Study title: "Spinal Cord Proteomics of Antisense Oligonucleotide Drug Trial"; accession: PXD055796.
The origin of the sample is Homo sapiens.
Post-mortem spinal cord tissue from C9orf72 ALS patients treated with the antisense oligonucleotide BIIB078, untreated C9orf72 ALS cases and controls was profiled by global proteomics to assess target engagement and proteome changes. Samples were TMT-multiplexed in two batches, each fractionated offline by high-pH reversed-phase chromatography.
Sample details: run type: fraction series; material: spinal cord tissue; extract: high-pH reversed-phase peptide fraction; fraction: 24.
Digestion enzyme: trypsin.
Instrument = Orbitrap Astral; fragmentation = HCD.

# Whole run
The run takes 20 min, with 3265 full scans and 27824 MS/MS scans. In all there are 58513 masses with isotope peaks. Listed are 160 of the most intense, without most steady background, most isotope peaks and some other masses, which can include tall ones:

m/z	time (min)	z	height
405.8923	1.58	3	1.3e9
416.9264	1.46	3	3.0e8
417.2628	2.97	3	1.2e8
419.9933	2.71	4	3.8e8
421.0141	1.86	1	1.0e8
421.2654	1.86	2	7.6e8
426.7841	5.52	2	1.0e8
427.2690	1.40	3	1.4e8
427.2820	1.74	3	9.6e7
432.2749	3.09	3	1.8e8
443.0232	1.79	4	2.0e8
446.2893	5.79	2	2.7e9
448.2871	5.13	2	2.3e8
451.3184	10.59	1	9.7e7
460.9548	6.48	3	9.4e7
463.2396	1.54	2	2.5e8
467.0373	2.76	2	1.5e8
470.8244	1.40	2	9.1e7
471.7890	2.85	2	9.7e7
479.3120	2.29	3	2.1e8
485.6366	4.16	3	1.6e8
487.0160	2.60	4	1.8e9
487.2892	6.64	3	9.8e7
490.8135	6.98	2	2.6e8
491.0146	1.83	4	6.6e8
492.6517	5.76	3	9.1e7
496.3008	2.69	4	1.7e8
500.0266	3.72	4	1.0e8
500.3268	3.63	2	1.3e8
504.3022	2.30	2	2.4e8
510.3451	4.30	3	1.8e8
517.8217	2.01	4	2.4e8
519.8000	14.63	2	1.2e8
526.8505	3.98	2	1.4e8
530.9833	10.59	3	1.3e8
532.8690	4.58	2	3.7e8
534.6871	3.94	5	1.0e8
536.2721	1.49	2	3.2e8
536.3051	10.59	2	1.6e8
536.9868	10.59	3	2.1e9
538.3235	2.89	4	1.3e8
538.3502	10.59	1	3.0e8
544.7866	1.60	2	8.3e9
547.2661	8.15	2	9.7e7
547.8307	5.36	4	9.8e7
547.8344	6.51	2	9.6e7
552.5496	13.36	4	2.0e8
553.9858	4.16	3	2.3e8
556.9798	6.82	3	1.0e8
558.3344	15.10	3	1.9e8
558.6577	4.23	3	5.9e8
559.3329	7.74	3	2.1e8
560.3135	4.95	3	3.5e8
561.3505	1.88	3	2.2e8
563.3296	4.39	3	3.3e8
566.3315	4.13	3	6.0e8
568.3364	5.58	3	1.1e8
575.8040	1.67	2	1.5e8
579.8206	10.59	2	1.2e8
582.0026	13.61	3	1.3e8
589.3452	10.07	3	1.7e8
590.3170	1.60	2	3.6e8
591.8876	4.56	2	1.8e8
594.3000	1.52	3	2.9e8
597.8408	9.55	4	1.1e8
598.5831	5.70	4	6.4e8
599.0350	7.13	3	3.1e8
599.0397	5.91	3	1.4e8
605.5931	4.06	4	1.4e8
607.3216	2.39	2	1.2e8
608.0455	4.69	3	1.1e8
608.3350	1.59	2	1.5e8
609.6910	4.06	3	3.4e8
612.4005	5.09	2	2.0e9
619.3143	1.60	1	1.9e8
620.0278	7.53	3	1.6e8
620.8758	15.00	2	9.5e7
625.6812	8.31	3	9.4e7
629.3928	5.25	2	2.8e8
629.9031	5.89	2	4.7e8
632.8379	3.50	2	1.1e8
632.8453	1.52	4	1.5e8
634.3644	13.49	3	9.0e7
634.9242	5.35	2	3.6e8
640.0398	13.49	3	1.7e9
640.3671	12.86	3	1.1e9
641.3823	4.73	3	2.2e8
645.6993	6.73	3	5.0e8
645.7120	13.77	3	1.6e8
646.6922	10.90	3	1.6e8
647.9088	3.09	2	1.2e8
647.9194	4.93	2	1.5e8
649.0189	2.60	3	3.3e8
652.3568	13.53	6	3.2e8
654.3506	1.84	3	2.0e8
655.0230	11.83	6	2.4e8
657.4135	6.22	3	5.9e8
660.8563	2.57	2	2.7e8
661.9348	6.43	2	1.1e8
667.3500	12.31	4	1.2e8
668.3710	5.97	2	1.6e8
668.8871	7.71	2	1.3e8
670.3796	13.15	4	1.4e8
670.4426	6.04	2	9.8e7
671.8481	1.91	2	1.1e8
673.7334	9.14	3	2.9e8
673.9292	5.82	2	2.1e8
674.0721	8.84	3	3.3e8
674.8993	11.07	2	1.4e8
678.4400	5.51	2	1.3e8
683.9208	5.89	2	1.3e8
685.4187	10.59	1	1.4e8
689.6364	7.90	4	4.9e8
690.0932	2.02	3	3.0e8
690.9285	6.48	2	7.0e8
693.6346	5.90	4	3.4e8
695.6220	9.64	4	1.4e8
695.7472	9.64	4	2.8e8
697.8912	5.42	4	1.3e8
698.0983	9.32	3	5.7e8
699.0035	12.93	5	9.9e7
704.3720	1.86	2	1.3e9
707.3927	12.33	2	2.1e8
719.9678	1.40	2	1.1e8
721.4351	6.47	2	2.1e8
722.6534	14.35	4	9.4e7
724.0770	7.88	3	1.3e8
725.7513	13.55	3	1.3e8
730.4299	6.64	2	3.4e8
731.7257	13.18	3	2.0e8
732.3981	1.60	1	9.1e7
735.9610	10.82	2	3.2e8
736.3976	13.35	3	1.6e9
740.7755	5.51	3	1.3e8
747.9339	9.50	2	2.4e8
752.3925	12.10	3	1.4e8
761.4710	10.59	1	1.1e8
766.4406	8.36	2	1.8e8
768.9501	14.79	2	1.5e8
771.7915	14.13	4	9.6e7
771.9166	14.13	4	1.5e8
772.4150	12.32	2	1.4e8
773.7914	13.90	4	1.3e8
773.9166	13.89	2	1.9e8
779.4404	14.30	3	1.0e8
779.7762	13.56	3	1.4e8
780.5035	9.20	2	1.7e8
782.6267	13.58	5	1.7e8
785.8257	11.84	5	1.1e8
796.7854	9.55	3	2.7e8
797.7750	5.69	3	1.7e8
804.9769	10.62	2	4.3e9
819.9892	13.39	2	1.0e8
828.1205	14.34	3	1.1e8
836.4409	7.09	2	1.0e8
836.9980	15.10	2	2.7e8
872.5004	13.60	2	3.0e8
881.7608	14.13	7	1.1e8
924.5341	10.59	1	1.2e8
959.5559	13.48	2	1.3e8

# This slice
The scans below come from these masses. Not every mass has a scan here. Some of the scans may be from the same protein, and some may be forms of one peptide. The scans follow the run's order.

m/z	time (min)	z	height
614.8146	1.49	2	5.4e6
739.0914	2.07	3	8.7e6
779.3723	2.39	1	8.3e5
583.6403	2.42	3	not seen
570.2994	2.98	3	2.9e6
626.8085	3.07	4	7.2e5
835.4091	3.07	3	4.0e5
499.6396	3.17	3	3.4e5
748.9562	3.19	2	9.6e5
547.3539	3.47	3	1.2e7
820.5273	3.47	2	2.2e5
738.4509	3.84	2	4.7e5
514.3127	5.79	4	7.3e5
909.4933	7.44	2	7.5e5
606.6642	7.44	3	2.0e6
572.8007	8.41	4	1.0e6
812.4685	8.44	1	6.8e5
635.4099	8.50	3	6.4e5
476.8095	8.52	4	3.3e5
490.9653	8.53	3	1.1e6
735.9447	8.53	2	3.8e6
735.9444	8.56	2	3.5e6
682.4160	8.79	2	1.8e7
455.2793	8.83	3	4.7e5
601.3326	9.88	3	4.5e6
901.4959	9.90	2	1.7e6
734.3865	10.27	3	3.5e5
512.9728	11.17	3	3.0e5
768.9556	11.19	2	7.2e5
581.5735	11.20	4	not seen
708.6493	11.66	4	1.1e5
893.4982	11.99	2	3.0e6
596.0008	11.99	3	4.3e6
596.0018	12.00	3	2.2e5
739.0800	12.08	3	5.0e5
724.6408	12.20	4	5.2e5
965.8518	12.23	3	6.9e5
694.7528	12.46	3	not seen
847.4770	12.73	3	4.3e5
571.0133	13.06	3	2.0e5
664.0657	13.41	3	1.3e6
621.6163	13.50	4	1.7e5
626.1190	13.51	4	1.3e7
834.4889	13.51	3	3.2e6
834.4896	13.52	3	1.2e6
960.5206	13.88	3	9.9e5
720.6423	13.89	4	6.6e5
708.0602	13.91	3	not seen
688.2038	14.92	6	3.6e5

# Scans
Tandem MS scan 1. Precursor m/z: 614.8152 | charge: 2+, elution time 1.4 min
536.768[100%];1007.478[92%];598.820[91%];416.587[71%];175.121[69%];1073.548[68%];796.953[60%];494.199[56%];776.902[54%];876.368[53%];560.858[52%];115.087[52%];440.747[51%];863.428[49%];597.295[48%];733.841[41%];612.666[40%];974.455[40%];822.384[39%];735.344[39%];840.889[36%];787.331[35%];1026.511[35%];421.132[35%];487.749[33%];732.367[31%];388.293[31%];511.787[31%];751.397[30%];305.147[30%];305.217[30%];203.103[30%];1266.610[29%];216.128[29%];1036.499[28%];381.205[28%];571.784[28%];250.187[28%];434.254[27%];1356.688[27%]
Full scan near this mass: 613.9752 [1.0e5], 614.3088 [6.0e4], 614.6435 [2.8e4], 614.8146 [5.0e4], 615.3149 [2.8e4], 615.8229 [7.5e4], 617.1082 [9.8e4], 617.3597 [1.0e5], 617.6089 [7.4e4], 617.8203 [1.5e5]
Identified fragments: none made
Candidate: no peptide assigned

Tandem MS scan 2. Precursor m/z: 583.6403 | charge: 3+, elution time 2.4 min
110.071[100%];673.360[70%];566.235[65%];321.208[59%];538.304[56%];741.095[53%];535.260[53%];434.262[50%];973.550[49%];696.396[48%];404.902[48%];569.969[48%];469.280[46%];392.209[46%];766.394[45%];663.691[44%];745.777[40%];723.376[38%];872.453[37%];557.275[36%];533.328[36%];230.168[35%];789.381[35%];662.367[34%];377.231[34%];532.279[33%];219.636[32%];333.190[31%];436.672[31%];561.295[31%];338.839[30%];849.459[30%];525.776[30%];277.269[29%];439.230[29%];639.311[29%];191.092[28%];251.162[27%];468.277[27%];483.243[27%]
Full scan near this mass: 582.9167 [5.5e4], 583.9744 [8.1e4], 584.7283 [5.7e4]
Identified fragments:
ion	m/z
y5	673.360
y7	872.453
b1	434.262
b2	533.328
b3	662.367
y6-H2O++	392.209
Candidate: (+304.21)-EVESQAQQQLER
Est. probability: 90%
Alternatives: none

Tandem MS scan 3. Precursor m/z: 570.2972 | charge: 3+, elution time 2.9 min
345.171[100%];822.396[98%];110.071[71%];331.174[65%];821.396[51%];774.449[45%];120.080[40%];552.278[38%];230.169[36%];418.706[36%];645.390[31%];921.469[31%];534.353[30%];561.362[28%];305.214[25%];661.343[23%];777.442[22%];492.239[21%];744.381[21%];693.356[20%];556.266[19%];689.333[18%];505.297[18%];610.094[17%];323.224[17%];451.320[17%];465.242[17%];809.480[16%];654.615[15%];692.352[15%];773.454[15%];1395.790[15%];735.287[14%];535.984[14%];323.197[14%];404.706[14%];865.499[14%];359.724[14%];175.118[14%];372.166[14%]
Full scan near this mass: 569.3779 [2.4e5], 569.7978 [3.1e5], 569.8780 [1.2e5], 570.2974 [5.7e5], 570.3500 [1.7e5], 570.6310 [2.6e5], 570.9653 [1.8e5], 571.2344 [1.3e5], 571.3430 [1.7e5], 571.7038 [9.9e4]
Identified fragments:
ion	m/z
y1	451.320
b1	465.242
b2	552.278
b3	689.333
b3++	345.171
b4++	418.706
b5++	492.239
b6++	556.266
y2-CH4SO	534.353
y4-CH4SO	809.480
a3	661.343
internal SHF	372.166
H immonium	110.071
F immonium	120.080
tag ion	305.214
Candidate: (+304.21)-C(+57.02)SHFFQM(+15.99)K(+304.21)
Est. probability: 99%
Alternatives: none

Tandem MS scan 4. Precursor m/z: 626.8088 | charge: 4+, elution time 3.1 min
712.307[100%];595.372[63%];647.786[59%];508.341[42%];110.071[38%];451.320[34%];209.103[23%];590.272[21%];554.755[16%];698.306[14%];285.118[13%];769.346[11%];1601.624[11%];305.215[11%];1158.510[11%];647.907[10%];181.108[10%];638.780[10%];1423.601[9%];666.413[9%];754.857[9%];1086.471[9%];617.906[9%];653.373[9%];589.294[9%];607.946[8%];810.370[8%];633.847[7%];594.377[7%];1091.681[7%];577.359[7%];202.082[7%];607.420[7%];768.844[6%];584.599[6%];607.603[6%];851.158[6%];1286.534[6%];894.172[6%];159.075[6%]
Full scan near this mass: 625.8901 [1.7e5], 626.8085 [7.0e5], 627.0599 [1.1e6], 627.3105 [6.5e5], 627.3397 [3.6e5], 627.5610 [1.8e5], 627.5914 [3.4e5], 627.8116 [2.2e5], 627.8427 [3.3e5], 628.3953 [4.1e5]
Identified fragments:
ion	m/z
y1	451.320
y2	508.341
y3	595.372
y4	666.413
b2	209.103
b9++	554.755
b10++	590.272
b11++	647.786
b12	1423.601
b12++	712.307
b13++	768.844
b15+++	584.599
y3-H2O	577.359
b11-H2O++	638.780
b14-H2O++	810.370
a2	181.108
internal SA	159.075
internal NS	202.082
H immonium	110.071
tag ion	305.215
b13++ 13C	769.346
Candidate: HAEQERDELADEITNSASGK(+304.21)
Est. probability: 99%
Alternatives: none

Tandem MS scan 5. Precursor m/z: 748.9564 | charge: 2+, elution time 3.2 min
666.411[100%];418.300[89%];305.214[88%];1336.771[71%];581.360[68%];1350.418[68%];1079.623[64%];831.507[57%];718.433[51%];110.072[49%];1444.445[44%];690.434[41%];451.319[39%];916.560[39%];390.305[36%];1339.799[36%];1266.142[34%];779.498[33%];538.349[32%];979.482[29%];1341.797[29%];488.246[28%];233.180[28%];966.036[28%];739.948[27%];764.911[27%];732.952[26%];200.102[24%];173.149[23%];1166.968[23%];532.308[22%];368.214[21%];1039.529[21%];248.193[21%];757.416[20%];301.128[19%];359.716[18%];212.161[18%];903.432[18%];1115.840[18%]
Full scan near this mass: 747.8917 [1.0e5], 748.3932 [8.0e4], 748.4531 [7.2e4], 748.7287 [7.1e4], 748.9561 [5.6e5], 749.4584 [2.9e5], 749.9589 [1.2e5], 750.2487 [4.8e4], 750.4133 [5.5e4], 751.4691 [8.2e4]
Identified fragments:
ion	m/z
y1	451.319
y2	538.349
y3	666.411
y4	779.498
y5	916.560
y6	1079.623
b1	418.300
b2	581.360
b3	718.433
b4	831.507
a1	390.305
a3	690.434
p-H2O++	739.948
internal YH	301.128
H immonium	110.072
tag ion	305.214
Candidate: (+304.21)-IYHLQSK(+304.21)
Est. probability: 99%
Alternatives: none

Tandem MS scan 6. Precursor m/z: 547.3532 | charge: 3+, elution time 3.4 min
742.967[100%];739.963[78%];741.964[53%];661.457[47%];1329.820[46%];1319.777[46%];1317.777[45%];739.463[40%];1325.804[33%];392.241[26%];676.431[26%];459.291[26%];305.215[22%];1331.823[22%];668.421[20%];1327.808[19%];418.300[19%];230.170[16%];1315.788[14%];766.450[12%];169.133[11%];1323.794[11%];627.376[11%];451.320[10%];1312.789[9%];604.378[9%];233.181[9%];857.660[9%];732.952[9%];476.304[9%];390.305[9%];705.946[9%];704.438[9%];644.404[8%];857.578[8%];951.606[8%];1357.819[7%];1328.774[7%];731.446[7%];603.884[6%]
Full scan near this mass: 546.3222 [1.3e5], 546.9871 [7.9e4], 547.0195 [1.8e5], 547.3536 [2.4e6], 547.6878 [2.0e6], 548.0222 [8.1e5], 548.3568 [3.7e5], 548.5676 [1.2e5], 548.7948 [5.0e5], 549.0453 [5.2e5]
Identified fragments:
ion	m/z
y1	451.320
y3	661.457
y5	857.578
b2	459.291
b4	627.376
b5++	392.241
b5-NH3	766.450
tag ion	305.215
Candidate: (+304.21)-PGPARPVPLK(+304.21)
Est. probability: 99%
Alternatives: none

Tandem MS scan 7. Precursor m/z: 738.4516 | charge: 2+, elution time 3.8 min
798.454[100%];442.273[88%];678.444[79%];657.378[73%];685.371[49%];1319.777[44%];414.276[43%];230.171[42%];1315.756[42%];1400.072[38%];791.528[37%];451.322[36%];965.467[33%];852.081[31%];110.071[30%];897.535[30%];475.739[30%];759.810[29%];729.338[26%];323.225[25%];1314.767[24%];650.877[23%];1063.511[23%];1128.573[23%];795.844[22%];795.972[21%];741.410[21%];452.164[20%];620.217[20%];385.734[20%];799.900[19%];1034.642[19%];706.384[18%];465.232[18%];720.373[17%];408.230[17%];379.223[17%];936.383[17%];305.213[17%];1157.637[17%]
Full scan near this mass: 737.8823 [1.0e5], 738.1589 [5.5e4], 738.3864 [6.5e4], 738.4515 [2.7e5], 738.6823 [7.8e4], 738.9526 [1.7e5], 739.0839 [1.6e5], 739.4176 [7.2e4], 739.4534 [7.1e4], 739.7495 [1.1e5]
Identified fragments:
ion	m/z
y1	451.322
y3	678.444
y4	791.528
b1	442.273
b3	685.371
b4	798.454
a1	414.276
a3	657.378
H immonium	110.071
tag ion	305.213
Candidate: (+304.21)-HGWIVQK(+304.21)
Est. probability: 95%
Alternatives: none

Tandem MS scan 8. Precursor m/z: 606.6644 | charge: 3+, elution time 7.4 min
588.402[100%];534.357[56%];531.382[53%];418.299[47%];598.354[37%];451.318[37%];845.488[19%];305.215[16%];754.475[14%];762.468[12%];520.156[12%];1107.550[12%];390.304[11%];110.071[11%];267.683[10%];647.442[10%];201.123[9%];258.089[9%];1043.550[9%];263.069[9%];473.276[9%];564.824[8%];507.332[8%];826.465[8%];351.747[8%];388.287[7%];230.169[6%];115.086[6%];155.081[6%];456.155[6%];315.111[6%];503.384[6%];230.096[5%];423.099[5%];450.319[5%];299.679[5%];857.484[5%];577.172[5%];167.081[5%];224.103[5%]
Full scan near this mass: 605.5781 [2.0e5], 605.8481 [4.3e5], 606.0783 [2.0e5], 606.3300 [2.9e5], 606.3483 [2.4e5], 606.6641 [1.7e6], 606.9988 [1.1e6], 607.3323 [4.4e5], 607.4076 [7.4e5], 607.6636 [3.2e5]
Identified fragments:
ion	m/z
y1	451.318
y2	598.354
y2++	299.679
y4	826.465
b1	418.299
b2	531.382
b3	588.402
b5	845.488
b7	1107.550
y2-CH4SO	534.357
y2-CH4SO++	267.683
y3-CH4SO	647.442
y4-CH4SO	762.468
b7-CH4SO	1043.550
a1	390.304
a2	503.384
internal GP	155.081
internal PC(+57.02)-CO	230.096
internal PC(+57.02)	258.089
internal M(+15.99)D	263.069
internal GPC(+57.02)	315.111
internal C(+57.02)M(+15.99)D	423.099
internal PC(+57.02)M(+15.99)D	520.156
tag ion	305.215
Candidate: (+304.21)-LLGPC(+57.02)M(+15.99)DIM(+15.99)K(+304.21)
Est. probability: 99%
Alternatives: none

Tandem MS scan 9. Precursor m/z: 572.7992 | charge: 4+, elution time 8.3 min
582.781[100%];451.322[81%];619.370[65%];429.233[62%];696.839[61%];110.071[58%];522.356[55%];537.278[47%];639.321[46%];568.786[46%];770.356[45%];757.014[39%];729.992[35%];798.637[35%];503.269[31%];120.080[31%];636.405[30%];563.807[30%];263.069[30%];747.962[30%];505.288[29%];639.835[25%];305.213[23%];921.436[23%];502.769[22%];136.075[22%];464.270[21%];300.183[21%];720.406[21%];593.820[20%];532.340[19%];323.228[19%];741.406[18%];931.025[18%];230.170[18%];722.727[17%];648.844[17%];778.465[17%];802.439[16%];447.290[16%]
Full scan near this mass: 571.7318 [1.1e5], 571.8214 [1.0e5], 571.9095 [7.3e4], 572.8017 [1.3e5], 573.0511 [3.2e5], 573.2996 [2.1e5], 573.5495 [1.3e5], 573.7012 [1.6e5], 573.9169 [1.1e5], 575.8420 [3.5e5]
Identified fragments:
ion	m/z
y1	451.322
y2	522.356
y3	636.405
b2	447.290
b4	720.406
b5++	429.233
b6++	502.769
b7++	582.781
b8++	639.321
b9++	696.839
b10++	770.356
y3-NH3	619.370
internal DM(+15.99)	263.069
H immonium	110.071
F immonium	120.080
tag ion	305.213
Candidate: (+304.21)-AALC(+57.02)HFC(+57.02)IDM(+15.99)LNAK(+304.21)
Est. probability: 99%
Alternatives: none

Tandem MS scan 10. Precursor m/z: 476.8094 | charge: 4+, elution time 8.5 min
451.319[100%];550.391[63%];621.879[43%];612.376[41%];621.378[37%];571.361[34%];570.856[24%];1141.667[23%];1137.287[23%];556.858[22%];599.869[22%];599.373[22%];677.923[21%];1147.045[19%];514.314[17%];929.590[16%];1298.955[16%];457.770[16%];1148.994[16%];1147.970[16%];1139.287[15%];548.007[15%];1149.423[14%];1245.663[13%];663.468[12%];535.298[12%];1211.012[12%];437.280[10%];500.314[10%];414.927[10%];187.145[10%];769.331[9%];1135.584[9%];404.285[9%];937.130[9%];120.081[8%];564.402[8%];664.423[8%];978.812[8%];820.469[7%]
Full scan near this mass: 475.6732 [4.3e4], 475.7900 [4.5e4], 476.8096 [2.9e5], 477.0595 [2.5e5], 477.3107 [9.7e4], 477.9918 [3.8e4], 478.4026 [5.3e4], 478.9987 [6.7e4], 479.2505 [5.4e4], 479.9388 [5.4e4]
Identified fragments:
ion	m/z
y1	451.319
y2	550.391
y3	663.468
b1	404.285
b5++	457.770
b6++	514.314
b7++	570.856
b8++	621.378
b9++	677.923
b8-H2O++	612.376
b7++ 13C	571.361
b8++ 13C	621.879
Candidate: (+304.21)-VQREPLLTLVK(+304.21)
Est. probability: 99%
Alternatives: none

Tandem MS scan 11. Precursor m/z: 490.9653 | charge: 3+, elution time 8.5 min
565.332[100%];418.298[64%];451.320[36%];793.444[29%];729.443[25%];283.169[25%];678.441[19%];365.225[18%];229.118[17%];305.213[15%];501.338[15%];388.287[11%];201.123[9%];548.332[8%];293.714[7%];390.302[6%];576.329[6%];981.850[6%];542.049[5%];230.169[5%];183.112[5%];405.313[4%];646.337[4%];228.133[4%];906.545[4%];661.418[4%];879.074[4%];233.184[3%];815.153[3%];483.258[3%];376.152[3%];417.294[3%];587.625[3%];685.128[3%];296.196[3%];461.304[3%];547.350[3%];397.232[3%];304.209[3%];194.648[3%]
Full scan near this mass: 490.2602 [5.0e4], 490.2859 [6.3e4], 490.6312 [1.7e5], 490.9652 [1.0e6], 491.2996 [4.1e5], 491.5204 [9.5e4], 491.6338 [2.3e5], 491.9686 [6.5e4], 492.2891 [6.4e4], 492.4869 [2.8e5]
Identified fragments:
ion	m/z
y1	451.320
y3	678.441
b1	418.298
b2	565.332
b4	793.444
y2-H2O	547.350
y2-NH3	548.332
y3-NH3	661.418
b2-CH4SO	501.338
b4-CH4SO	729.443
a1	390.302
internal LD-CO	201.123
internal LN	228.133
internal LD	229.118
internal M(+15.99)LD	376.152
tag ion	305.213
Candidate: (+304.21)-LM(+15.99)LDLNK(+304.21)
Est. probability: 99%
Alternatives: none

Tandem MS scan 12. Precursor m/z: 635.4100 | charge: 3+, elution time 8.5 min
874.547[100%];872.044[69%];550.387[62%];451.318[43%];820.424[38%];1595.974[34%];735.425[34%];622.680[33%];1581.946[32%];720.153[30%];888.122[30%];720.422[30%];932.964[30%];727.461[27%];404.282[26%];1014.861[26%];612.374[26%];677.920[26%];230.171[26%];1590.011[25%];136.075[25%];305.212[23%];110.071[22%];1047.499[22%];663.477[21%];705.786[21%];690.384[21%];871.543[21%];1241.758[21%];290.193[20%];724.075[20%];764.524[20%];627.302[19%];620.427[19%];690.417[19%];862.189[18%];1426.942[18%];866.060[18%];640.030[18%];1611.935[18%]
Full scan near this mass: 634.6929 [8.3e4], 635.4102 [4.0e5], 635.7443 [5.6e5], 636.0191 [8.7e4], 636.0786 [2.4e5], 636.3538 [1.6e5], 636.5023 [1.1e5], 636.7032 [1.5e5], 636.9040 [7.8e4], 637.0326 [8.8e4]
Same neutral mass as scan 10, at another charge and at about the same time. The peaks in common include that scan's b1, b9++, y1, y2 and y3.
Identified fragments:
ion	m/z
y1	451.318
y2	550.387
y3	663.477
y4	764.524
b1	404.282
b8	1241.758
b9++	677.920
b10++	727.461
b8-H2O++	612.374
tag ion	305.212
Candidate: (+304.21)-VQREPLLTLVK(+304.21)
Est. probability: 99%
Alternatives: none

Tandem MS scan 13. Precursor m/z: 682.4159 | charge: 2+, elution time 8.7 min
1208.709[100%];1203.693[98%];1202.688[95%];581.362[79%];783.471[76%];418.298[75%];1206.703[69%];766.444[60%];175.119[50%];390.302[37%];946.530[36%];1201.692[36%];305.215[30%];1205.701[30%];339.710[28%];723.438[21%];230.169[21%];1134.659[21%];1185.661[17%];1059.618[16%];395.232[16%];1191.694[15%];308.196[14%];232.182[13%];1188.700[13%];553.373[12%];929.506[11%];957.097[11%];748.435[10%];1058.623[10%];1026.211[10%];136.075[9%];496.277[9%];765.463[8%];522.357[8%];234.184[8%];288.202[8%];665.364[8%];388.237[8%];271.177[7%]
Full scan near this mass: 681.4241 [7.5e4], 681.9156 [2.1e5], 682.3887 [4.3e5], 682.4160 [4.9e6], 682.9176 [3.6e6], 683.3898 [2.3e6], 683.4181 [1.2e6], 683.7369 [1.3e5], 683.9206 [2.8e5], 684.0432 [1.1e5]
Identified fragments:
ion	m/z
y1	175.119
y2	288.202
y7	783.471
y8	946.530
b1	418.298
b2	581.362
y2-NH3	271.177
y7-H2O	765.463
y7-NH3	766.444
y8-NH3	929.506
b7-H2O	1058.623
a1	390.302
internal PPL	308.196
internal PPLST	496.277
Y immonium	136.075
tag ion	305.215
Candidate: (+304.21)-LYPPLSTIR
Est. probability: 99%
Alternatives: none

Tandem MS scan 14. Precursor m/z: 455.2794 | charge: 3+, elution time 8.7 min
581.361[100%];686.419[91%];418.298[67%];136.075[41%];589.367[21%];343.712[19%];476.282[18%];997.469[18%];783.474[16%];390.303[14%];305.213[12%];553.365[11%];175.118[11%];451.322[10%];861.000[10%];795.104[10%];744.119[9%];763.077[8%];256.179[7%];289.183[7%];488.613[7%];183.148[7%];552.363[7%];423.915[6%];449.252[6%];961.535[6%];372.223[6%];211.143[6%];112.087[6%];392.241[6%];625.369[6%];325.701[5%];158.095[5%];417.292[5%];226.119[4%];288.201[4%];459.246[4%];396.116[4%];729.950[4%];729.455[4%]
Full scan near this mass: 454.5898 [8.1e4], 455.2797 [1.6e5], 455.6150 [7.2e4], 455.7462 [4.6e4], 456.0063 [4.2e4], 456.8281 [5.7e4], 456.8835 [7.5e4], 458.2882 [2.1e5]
The same neutral mass as scan 13, at another charge and at about the same time. Recurring here: that scan's b1, b2, y1, y2 and y7.
Identified fragments:
ion	m/z
y1	175.118
y2	288.201
y4	476.282
y5	589.367
y6	686.419
y6++	343.712
y7	783.474
y7++	392.241
b1	418.298
b2	581.361
y1-NH3	158.095
y3-NH3	372.223
a1	390.303
a2	553.365
internal PL-CO	183.148
internal PL	211.143
R-NH3 immonium	112.087
Y immonium	136.075
tag ion	305.213
Candidate: (+304.21)-LYPPLSTIR
Est. probability: 99%
Alternatives: none

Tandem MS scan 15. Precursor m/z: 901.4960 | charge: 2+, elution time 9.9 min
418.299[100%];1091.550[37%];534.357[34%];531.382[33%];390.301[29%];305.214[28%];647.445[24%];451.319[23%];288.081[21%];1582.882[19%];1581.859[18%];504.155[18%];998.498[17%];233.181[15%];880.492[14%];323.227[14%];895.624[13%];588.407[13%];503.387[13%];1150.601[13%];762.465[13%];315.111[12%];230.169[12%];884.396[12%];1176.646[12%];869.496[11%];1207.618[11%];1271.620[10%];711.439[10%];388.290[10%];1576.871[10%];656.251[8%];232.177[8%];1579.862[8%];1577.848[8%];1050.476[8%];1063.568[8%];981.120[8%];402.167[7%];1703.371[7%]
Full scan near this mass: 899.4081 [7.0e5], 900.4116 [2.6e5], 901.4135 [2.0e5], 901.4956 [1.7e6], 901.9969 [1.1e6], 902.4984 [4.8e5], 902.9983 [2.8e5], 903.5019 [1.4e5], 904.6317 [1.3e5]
Against scan 8, this peptide measures about 15.99 Da lighter. Shared peaks include that scan's b1, b2, b3 and y1. Moved by the same mass: scan 8's b7 to 1091.550.
Identified fragments:
ion	m/z
y1	451.319
y3	711.439
y8	1271.620
b1	418.299
b2	531.382
b3	588.407
b7	1091.550
y2-CH4SO	534.357
y3-CH4SO	647.445
y4-CH4SO	762.465
y8-CH4SO	1207.618
a1	390.301
a2	503.387
p-CH4SO++	869.496
internal GPC(+57.02)	315.111
internal PC(+57.02)MD	504.155
tag ion	305.214
Candidate: (+304.21)-LLGPC(+57.02)MDIM(+15.99)K(+304.21)
Est. probability: 99%
Alternatives: none

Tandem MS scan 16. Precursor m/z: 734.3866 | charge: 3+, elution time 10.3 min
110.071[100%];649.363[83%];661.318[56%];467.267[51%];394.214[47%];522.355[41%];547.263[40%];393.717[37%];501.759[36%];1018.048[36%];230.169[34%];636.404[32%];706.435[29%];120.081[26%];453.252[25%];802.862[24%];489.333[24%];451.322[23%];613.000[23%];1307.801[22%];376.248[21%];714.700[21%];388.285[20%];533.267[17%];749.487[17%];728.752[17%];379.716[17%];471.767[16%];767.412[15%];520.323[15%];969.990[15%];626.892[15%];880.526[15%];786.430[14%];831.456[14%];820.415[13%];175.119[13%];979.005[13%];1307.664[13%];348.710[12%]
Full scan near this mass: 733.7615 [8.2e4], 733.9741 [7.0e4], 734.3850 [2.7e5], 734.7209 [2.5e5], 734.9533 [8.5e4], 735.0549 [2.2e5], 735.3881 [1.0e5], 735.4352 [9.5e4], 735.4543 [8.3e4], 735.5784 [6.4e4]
Against scan 9, the neutral mass is about 87.03 Da lighter. Recurring here: that scan's y1, y2 and y3.
Identified fragments:
ion	m/z
y1	451.322
y2	522.355
y3	636.404
y4	749.487
y5	880.526
b1	376.248
b2	489.333
b3	649.363
b4	786.430
b4++	393.717
b6++	547.263
b8++	661.318
H immonium	110.071
F immonium	120.081
Candidate: (+304.21)-ALC(+57.02)HFC(+57.02)IDMLNAK(+304.21)
Est. probability: 99%
Alternatives: none

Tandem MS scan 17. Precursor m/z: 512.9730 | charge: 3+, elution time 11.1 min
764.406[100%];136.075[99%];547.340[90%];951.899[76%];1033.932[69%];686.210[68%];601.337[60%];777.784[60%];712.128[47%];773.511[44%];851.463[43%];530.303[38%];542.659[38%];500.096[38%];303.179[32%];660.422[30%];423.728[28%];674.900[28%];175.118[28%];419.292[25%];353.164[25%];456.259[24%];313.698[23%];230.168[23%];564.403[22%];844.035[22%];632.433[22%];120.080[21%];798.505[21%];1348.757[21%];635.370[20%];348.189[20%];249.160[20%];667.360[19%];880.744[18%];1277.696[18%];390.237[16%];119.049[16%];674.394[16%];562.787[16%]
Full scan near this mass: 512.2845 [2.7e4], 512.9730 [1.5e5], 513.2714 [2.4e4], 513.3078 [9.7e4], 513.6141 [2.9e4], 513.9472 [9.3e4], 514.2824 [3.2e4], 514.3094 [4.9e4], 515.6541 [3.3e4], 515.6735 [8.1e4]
Identified fragments:
ion	m/z
y1	175.118
y2	303.179
y4	530.303
y5	601.337
y6	764.406
b2	547.340
b3	660.422
b4	773.511
a3	632.433
internal IYA	348.189
internal IIY	390.237
Y immonium	136.075
Candidate: (+304.21)-LEIIYAINQR
Est. probability: 99%
Alternatives: none

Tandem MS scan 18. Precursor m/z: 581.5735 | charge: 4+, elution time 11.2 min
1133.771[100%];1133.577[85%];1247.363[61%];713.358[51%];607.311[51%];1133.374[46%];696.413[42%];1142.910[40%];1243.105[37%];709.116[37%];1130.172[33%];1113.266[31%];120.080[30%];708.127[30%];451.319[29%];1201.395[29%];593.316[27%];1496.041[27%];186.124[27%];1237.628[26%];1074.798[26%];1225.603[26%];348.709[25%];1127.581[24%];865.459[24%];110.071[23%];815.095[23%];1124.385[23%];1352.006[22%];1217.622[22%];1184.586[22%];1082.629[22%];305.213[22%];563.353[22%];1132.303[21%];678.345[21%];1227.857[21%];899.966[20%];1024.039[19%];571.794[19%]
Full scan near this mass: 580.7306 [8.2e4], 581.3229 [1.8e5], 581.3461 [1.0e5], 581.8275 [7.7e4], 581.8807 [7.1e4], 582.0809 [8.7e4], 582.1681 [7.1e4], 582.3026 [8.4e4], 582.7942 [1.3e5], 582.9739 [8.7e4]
Identified fragments: none made
Candidate: unknown

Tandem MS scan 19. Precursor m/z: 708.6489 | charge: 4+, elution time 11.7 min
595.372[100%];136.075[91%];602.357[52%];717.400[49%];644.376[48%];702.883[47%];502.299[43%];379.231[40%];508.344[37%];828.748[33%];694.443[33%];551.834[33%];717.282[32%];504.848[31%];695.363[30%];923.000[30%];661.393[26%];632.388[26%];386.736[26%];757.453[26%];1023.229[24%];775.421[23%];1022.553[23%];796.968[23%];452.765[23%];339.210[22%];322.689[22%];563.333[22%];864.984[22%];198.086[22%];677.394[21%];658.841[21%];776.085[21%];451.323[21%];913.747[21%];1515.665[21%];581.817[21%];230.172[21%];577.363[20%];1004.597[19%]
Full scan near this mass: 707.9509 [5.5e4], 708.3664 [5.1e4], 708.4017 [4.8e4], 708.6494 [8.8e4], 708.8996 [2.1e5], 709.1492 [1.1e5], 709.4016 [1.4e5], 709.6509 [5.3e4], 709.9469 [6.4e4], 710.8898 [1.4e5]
Identified fragments:
ion	m/z
y1	451.323
y2	508.344
y3	595.372
y4	694.443
b3	644.376
b3++	322.689
b4	757.453
b4++	379.231
b5++	452.765
b6++	502.299
b7++	551.834
b8++	602.357
b10++	717.400
y3-H2O	577.363
y4-NH3++	339.210
b14-NH3++	923.000
Y immonium	136.075
Candidate: (+304.21)-TTHLFVVTTENVQSYIVSGK(+304.21)
Est. probability: 99%
Alternatives: none

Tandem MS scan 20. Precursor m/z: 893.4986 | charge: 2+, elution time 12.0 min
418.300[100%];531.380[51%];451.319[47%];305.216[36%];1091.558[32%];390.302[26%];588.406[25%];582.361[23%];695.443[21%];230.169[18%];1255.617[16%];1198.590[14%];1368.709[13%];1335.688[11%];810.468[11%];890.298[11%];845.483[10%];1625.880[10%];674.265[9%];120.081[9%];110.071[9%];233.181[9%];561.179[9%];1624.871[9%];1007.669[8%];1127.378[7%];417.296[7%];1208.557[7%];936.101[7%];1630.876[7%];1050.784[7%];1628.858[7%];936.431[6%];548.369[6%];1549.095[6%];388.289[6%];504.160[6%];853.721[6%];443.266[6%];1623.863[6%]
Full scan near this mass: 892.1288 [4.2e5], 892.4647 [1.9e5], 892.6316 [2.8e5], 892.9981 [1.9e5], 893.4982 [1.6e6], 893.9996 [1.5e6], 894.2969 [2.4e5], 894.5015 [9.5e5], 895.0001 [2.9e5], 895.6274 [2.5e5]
Compared with scan 15, the neutral mass is about 15.99 Da lighter. Shared peaks include that scan's b1, b2, b3, b7 and y1. Moved by the same mass: scan 15's y3 to 695.443, y8 to 1255.617.
Identified fragments:
ion	m/z
y1	451.319
y2	582.361
y3	695.443
y4	810.468
y7	1198.590
y8	1255.617
y9	1368.709
b1	418.300
b2	531.380
b3	588.406
b5	845.483
b7	1091.558
b9	1335.688
a1	390.302
internal PC(+57.02)MD	504.160
tag ion	305.216
Candidate: (+304.21)-LLGPC(+57.02)MDIMK(+304.21)
Est. probability: 99%
Alternatives: none

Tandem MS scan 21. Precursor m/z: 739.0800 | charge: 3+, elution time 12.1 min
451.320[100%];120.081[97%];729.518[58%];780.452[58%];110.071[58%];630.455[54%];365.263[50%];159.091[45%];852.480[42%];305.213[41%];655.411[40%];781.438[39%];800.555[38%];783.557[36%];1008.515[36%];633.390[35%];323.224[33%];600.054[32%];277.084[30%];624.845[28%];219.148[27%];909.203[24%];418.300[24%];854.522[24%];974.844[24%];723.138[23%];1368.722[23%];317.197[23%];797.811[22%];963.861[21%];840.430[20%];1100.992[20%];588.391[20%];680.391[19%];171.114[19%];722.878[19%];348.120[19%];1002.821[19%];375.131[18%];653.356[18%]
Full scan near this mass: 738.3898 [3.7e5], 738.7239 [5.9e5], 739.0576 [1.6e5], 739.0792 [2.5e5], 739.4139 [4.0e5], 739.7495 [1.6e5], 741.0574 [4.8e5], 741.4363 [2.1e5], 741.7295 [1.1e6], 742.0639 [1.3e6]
Identified fragments:
ion	m/z
y1	451.320
y3	680.391
y4	781.438
y5	852.480
b1	418.300
b3	630.455
b4	729.518
b5	800.555
internal AM(+15.99)E	348.120
W immonium	159.091
tag ion	305.213
Candidate: (+304.21)-IVLVAM(+15.99)ETWATDNK(+304.21)
Est. probability: 99%
Alternatives: none

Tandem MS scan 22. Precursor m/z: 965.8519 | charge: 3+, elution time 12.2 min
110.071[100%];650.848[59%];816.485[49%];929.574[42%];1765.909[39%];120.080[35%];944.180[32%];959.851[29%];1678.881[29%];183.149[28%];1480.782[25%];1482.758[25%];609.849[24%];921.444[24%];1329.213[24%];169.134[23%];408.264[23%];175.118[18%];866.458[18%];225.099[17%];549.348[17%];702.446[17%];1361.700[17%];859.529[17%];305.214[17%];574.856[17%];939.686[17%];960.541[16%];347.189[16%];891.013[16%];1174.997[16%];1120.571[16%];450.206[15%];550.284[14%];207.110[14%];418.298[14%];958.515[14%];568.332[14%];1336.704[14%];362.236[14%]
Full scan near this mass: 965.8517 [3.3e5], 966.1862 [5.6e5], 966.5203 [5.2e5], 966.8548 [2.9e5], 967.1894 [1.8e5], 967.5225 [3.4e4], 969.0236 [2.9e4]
Identified fragments:
ion	m/z
y1	175.118
y12	1482.758
b1	362.236
b4	702.446
b5	816.485
b6	929.574
b9++	650.848
y14-CH4SO	1678.881
y15-CH4SO	1765.909
b8-H2O++	568.332
p-H2O+++	959.851
H immonium	110.071
tag ion	305.214
Candidate: (+304.21)-GIVQNLHSM(+15.99)LPIQQLQEWGVER
Est. probability: 90%
Alternatives: none

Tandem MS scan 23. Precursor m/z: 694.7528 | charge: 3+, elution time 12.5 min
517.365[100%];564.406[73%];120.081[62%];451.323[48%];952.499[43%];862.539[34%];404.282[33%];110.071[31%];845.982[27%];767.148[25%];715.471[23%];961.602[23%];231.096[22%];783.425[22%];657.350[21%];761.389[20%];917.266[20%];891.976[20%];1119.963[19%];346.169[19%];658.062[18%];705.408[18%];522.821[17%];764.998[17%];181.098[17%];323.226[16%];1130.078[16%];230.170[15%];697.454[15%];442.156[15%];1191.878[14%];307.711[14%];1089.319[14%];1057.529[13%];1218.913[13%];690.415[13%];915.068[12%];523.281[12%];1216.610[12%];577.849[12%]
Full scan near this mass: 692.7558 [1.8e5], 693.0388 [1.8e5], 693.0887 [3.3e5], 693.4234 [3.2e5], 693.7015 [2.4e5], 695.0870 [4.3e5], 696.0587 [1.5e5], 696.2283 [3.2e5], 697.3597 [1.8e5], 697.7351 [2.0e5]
Identified fragments:
ion	m/z
y1	451.323
y2	564.406
b1	404.282
b2	517.365
b4	715.471
b5	862.539
b6	961.602
b4-H2O	697.454
internal TE	231.096
F immonium	120.081
Candidate: (+304.21)-VIPTFVTENNVIK(+304.21)
Est. probability: 99%
Alternatives: none

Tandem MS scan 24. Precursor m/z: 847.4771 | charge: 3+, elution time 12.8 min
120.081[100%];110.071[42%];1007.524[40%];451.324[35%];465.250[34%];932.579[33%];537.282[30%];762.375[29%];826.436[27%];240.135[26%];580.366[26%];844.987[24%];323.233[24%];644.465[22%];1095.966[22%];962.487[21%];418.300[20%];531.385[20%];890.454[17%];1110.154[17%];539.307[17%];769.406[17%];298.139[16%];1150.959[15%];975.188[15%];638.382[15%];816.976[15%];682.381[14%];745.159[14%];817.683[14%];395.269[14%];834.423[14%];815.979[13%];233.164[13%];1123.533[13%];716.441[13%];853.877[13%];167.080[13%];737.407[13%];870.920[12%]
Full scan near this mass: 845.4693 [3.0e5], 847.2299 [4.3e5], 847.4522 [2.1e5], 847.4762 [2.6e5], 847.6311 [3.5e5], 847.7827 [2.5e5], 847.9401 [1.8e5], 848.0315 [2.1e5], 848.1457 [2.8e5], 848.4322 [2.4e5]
Identified fragments:
ion	m/z
y1	451.324
y2	580.366
y6	932.579
b1	418.300
b2	531.385
b3	644.465
y12-NH3++	737.407
internal PAA	240.135
F immonium	120.081
Candidate: (+304.21)-LLLFSDGNSQGATPAAIEK(+304.21)
Est. probability: 90%
Alternatives: none

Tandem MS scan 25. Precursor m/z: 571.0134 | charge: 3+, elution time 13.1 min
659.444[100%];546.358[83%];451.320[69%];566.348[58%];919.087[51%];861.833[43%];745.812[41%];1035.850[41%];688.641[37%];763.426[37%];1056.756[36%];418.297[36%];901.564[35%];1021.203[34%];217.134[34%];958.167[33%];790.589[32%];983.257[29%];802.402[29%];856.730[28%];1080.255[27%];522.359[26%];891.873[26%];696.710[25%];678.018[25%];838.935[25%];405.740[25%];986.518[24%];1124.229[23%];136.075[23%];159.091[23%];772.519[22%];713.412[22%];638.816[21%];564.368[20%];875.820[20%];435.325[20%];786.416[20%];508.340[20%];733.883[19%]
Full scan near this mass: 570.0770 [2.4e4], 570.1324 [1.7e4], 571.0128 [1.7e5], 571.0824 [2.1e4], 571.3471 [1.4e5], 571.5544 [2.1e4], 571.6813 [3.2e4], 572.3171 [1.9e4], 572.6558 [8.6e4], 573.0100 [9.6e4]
Identified fragments:
ion	m/z
y1	451.320
y2	566.348
y3	713.412
y4++	405.740
b1	418.297
b2	546.358
b3	659.444
b4	772.519
b5	901.564
Candidate: (+304.21)-LQLLEPFDK(+304.21)
Est. probability: 99%
Alternatives: none

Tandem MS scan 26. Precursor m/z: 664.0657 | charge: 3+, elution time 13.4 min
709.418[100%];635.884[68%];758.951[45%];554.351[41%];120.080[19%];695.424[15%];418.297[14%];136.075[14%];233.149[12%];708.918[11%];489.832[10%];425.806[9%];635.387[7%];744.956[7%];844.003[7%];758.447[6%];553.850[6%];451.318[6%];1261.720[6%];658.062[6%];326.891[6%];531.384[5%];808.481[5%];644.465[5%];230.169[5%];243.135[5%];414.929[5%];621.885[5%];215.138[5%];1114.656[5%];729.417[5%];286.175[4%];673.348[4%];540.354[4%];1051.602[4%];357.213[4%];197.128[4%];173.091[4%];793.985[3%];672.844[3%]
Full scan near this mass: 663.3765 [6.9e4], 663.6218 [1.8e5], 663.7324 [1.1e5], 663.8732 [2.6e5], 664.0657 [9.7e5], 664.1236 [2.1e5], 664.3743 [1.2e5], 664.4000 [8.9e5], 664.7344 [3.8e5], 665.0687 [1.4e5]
Identified fragments:
ion	m/z
y2	233.149
b1	418.297
b2++	425.806
b3++	489.832
b4++	554.351
b5++	635.884
b6++	709.418
b7++	758.951
b8++	808.481
b9++	844.003
y2-H2O	215.138
y3-H2O	286.175
y4-H2O	357.213
p-H2O+++	658.062
internal AT	173.091
F immonium	120.080
Y immonium	136.075
Candidate: (+304.21)-LK(+304.21)QEYFVVAATL
Est. probability: 99%
Alternatives: none

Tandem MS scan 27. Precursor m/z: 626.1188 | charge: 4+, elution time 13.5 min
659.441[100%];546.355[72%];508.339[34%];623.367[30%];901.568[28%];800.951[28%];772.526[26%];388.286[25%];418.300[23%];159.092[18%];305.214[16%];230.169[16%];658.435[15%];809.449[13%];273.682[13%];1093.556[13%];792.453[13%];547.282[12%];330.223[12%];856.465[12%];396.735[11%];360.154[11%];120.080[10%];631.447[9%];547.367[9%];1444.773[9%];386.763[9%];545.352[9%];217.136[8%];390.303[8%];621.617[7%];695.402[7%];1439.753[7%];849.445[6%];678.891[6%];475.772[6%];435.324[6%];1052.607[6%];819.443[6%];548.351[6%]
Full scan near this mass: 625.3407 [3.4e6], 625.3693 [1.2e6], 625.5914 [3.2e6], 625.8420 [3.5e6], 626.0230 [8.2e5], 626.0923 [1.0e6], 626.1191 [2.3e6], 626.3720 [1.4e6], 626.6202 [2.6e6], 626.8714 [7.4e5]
Compared with scan 25, the neutral mass is about 790.43 Da heavier. Shared peaks include scan 25's b1, b2, b3, b4 and b5. Shifted by that mass, divided by the ion's charge: that scan's y4++ to 800.951 (y8++ here).
Identified fragments:
ion	m/z
y2	508.339
y3	623.367
y4	809.449
y6++	678.891
y8++	800.951
b1	418.300
b2	546.355
b3	659.441
b4	772.526
b5	901.568
y9-H2O++	856.465
a1	390.303
a3	631.447
p-H2O++++	621.617
internal PFD	360.154
internal FDK(+304.21)	695.402
internal PFDK(+304.21)	792.453
internal DK(+304.21)WD	849.445
internal PFDK(+304.21)WD	1093.556
F immonium	120.080
W immonium	159.092
tag ion	305.214
Candidate: (+304.21)-LQLLEPFDK(+304.21)WDGK(+304.21)
Est. probability: 99%
Alternatives: none

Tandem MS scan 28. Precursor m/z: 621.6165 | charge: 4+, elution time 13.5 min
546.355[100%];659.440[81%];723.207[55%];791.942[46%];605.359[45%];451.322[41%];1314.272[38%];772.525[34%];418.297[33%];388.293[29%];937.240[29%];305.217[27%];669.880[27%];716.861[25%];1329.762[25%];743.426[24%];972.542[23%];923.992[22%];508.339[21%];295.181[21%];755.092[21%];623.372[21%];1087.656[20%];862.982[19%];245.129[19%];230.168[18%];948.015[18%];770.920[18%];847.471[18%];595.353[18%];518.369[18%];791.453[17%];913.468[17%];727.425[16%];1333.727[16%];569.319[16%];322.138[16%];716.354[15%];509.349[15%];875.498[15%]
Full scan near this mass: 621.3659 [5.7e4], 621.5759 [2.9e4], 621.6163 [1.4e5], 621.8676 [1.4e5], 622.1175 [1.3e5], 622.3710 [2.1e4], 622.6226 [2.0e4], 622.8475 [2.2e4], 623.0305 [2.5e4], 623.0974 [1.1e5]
Against scan 27, the neutral mass is about 18.01 Da lighter. The peaks in common include that scan's b1, b2, b3, b4 and y2. Moved by the same mass, divided by the ion's charge: scan 27's y3 to 605.359, y6++ to 669.880, y8++ to 791.942.
Identified fragments:
ion	m/z
y1	451.322
y2	508.339
y3	605.359
y6++	669.880
y7++	743.426
y8++	791.942
b1	418.297
b2	546.355
b3	659.440
b4	772.525
y9-H2O++	847.471
a2	518.369
internal PF	245.129
Candidate: (+304.21)-LQLLEPFDK(+304.21)WD(-18.01)GK(+304.21)
Est. probability: 50%
Alternatives: (+304.21)-LQLLEPFD(-18.01)K(+304.21)WDGK(+304.21) (35%)

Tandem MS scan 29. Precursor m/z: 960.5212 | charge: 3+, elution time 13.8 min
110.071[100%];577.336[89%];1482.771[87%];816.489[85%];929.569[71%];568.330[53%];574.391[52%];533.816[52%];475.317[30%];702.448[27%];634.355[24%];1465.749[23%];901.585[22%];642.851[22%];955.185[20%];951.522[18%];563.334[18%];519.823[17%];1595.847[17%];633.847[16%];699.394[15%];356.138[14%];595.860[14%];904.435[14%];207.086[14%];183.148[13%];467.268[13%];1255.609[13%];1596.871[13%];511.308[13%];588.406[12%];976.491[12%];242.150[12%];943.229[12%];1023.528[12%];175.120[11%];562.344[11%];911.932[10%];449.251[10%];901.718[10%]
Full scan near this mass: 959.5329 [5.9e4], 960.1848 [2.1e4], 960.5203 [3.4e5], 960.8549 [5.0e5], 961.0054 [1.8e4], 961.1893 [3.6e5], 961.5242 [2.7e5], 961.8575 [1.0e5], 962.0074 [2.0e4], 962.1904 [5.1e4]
Relative to scan 22, this peptide measures about 15.99 Da lighter. The peaks in common include that scan's b4, b5, b6, y1 and y12. Shifted by that mass, divided by the ion's charge: that scan's b9++ to 642.851.
Identified fragments:
ion	m/z
y1	175.120
y12	1482.771
y13	1595.847
b2	475.317
b3	574.391
b4	702.448
b5	816.489
b6	929.569
b7++	533.816
b8++	577.336
b9++	642.851
b10++	699.394
y10-NH3	1255.609
y12-NH3	1465.749
y17-H2O++	1023.528
b8-H2O++	568.330
b9-H2O++	633.847
b9-NH3++	634.355
internal IQ	242.150
internal HSM	356.138
H immonium	110.071
Candidate: (+304.21)-GIVQNLHSMLPIQQLQEWGVER
Est. probability: 90%
Alternatives: none

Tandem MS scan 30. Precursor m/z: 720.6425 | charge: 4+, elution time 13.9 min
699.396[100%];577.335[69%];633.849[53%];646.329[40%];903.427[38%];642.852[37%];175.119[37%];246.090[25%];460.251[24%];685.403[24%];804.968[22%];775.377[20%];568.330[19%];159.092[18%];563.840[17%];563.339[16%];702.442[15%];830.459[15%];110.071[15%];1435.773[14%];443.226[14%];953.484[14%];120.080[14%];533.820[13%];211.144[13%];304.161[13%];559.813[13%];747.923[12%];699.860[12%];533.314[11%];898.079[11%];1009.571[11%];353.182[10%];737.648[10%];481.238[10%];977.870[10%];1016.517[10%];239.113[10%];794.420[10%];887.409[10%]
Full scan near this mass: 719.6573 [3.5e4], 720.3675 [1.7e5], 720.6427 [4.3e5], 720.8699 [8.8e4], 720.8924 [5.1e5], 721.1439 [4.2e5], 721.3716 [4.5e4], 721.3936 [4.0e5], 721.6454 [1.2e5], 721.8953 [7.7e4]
The same neutral mass as scan 29, at another charge and at about the same time. The peaks in common include scan 29's b4, b7++, b8++, b9++, b10++ and y1.
Identified fragments:
ion	m/z
y1	175.119
y2	304.161
y4	460.251
y5	646.329
y6	775.377
y7	903.427
y8	1016.517
b4	702.442
b7++	533.820
b8++	577.335
b9++	642.852
b10++	699.396
b11++	747.923
y4-NH3	443.226
b8-H2O++	568.330
b9-H2O++	633.849
internal LP	211.144
H immonium	110.071
W immonium	159.092
Candidate: (+304.21)-GIVQNLHSMLPIQQLQEWGVER
Est. probability: 99%
Alternatives: none

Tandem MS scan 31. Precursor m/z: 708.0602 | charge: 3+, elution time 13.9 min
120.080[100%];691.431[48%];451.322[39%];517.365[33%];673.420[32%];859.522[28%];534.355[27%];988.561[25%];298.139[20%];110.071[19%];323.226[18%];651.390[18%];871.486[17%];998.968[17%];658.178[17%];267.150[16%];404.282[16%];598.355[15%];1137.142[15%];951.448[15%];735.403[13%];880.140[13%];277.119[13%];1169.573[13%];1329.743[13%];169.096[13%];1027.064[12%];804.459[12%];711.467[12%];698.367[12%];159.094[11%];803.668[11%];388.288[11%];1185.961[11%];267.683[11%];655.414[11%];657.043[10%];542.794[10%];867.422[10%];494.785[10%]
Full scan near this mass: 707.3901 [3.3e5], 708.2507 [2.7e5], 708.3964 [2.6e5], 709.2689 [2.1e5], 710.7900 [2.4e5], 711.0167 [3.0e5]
Identified fragments:
ion	m/z
y1	451.322
y2	598.355
b1	404.282
b2	517.365
b4	691.431
b6	859.522
b7	988.561
y2-CH4SO	534.355
b4-H2O	673.420
internal PA	169.096
internal EF	277.119
internal PAE	298.139
F immonium	120.080
Candidate: (+304.21)-VLSSPAEFFELM(+15.99)K(+304.21)
Est. probability: 99%
Alternatives: none

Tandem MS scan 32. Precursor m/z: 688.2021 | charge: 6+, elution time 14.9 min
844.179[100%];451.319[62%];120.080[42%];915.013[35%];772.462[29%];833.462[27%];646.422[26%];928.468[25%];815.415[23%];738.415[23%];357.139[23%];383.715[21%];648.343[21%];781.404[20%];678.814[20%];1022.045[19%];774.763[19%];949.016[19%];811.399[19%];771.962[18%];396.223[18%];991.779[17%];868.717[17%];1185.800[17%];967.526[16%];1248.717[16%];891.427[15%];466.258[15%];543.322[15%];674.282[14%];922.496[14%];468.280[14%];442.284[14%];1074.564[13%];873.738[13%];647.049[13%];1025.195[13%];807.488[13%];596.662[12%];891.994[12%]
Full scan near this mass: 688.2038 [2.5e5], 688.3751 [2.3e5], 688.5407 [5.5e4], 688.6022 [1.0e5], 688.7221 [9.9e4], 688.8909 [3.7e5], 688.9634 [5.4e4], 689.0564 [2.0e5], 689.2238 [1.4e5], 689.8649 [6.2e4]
Identified fragments:
ion	m/z
y1	451.319
y12++	771.962
y13++	807.488
b4	781.404
b5	928.468
internal PGSD	357.139
internal PGLSL	468.280
F immonium	120.080
y12++ 13C	772.462
Candidate: (+304.21)-DVFDFIPGSDQLN(+0.98)VISC(+57.02)QGLAPSQGRPGLSLVK(+304.21)
Est. probability: 35%
Alternatives: (+304.21)-DVFDFIPGSDQ(+0.98)LNVISC(+57.02)QGLAPSQGRPGLSLVK(+304.21) (10%); (+304.21)-DVFDFIPGSDQLNVISC(+57.02)Q(+0.98)GLAPSQGRPGLSLVK(+304.21) (10%); none of these (45%)

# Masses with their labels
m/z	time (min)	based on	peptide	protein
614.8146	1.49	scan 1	not assigned	-
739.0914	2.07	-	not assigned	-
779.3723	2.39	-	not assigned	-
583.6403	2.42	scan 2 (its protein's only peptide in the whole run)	(+304.21)-EVESQAQQQLER	CACNB3 (rests on one peptide)
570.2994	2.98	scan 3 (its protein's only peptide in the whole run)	(+304.21)-C(+57.02)SHFFQM(+15.99)K(+304.21)	MAPK8IP2 (rests on one peptide)
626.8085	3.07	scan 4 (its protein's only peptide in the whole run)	HAEQERDELADEITNSASGK(+304.21)	MYH10 (rests on one peptide)
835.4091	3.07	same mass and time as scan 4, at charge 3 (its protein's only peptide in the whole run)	HAEQERDELADEITNSASGK(+304.21)	MYH10 (rests on one peptide)
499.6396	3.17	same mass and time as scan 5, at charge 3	(+304.21)-IYHLQSK(+304.21)	PITPNA
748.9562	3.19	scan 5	(+304.21)-IYHLQSK(+304.21)	PITPNA
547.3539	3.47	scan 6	(+304.21)-PGPARPVPLK(+304.21)	ME3
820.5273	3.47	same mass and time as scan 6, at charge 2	(+304.21)-PGPARPVPLK(+304.21)	ME3
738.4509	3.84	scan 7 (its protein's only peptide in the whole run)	(+304.21)-HGWIVQK(+304.21)	GLTP (rests on one peptide)
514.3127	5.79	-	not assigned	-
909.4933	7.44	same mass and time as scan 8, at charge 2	(+304.21)-LLGPC(+57.02)M(+15.99)DIM(+15.99)K(+304.21)	PRKAR2A
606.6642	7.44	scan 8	(+304.21)-LLGPC(+57.02)M(+15.99)DIM(+15.99)K(+304.21)	PRKAR2A
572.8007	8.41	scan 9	(+304.21)-AALC(+57.02)HFC(+57.02)IDM(+15.99)LNAK(+304.21)	NAPA
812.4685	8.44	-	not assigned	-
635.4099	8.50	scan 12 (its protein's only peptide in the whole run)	(+304.21)-VQREPLLTLVK(+304.21)	PSMD2 (rests on one peptide)
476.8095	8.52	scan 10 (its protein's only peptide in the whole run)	(+304.21)-VQREPLLTLVK(+304.21)	PSMD2 (rests on one peptide)
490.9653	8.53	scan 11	(+304.21)-LM(+15.99)LDLNK(+304.21)	HADHB
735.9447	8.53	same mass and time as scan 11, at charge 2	(+304.21)-LM(+15.99)LDLNK(+304.21)	HADHB
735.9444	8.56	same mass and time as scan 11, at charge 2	(+304.21)-LM(+15.99)LDLNK(+304.21)	HADHB
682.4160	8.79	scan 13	(+304.21)-LYPPLSTIR	ME3
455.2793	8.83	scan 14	(+304.21)-LYPPLSTIR	ME3
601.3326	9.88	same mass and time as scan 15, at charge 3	(+304.21)-LLGPC(+57.02)MDIM(+15.99)K(+304.21)	PRKAR2A
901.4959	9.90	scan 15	(+304.21)-LLGPC(+57.02)MDIM(+15.99)K(+304.21)	PRKAR2A
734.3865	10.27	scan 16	(+304.21)-ALC(+57.02)HFC(+57.02)IDMLNAK(+304.21)	NAPA
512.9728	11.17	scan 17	(+304.21)-LEIIYAINQR	PYGB
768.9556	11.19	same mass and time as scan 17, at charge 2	(+304.21)-LEIIYAINQR	PYGB
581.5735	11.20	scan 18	not assigned	-
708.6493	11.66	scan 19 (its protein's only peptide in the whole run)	(+304.21)-TTHLFVVTTENVQSYIVSGK(+304.21)	VPS11 (rests on one peptide)
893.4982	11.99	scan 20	(+304.21)-LLGPC(+57.02)MDIMK(+304.21)	PRKAR2A
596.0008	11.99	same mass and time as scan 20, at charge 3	(+304.21)-LLGPC(+57.02)MDIMK(+304.21)	PRKAR2A
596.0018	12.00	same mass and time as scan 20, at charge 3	(+304.21)-LLGPC(+57.02)MDIMK(+304.21)	PRKAR2A
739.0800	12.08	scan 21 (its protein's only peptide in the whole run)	(+304.21)-IVLVAM(+15.99)ETWATDNK(+304.21)	ADAM22 (rests on one peptide)
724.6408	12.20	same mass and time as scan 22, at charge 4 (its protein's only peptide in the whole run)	(+304.21)-GIVQNLHSM(+15.99)LPIQQLQEWGVER	SHPK (rests on one peptide)
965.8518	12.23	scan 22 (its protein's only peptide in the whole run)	(+304.21)-GIVQNLHSM(+15.99)LPIQQLQEWGVER	SHPK (rests on one peptide)
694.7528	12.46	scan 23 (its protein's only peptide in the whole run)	(+304.21)-VIPTFVTENNVIK(+304.21)	CCP110 (rests on one peptide)
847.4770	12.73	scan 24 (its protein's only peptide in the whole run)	(+304.21)-LLLFSDGNSQGATPAAIEK(+304.21)	COL6A1 (rests on one peptide)
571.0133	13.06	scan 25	(+304.21)-LQLLEPFDK(+304.21)	ACO2
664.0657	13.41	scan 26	(+304.21)-LK(+304.21)QEYFVVAATL	PYGB (or a close relative)
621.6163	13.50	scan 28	(+304.21)-LQLLEPFDK(+304.21)WD(-18.01)GK(+304.21) (site uncertain)	ACO2
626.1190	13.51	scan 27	(+304.21)-LQLLEPFDK(+304.21)WDGK(+304.21)	ACO2
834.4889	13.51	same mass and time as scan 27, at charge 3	(+304.21)-LQLLEPFDK(+304.21)WDGK(+304.21)	ACO2
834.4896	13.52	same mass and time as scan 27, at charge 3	(+304.21)-LQLLEPFDK(+304.21)WDGK(+304.21)	ACO2
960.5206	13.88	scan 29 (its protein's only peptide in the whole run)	(+304.21)-GIVQNLHSMLPIQQLQEWGVER	SHPK (rests on one peptide)
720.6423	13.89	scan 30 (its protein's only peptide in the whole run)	(+304.21)-GIVQNLHSMLPIQQLQEWGVER	SHPK (rests on one peptide)
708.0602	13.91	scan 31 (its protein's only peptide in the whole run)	(+304.21)-VLSSPAEFFELM(+15.99)K(+304.21)	PGS1 (rests on one peptide)
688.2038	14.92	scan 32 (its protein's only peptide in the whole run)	(+304.21)-DVFDFIPGSDQLN(+0.98)VISC(+57.02)QGLAPSQGRPGLSLVK(+304.21) (only a guess)	COL6A1, if the peptide is right (rests on one peptide)

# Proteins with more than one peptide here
- Scans 6, 13 and 14: 2 peptides of NADP-dependent malic enzyme, mitochondrial (ME3, Q16798). These scans cover residues 38-47 and 534-542 of its 604 residues.
- Scans 9 and 16: 2 peptides of Alpha-soluble NSF attachment protein (NAPA, P54920). These scans cover residues 209-222 of its 295 residues.
- Scans 17 and 26: 2 peptides of Glycogen phosphorylase, brain form (PYGB, P11216). These scans cover residues 294-305 and 401-410 of its 843 residues. 1 of the peptides could also come from a close relative.
- Scans 25, 27 and 28: 2 peptides of Aconitate hydratase, mitochondrial (ACO2, Q99798). These scans cover residues 565-577 of its 780 residues.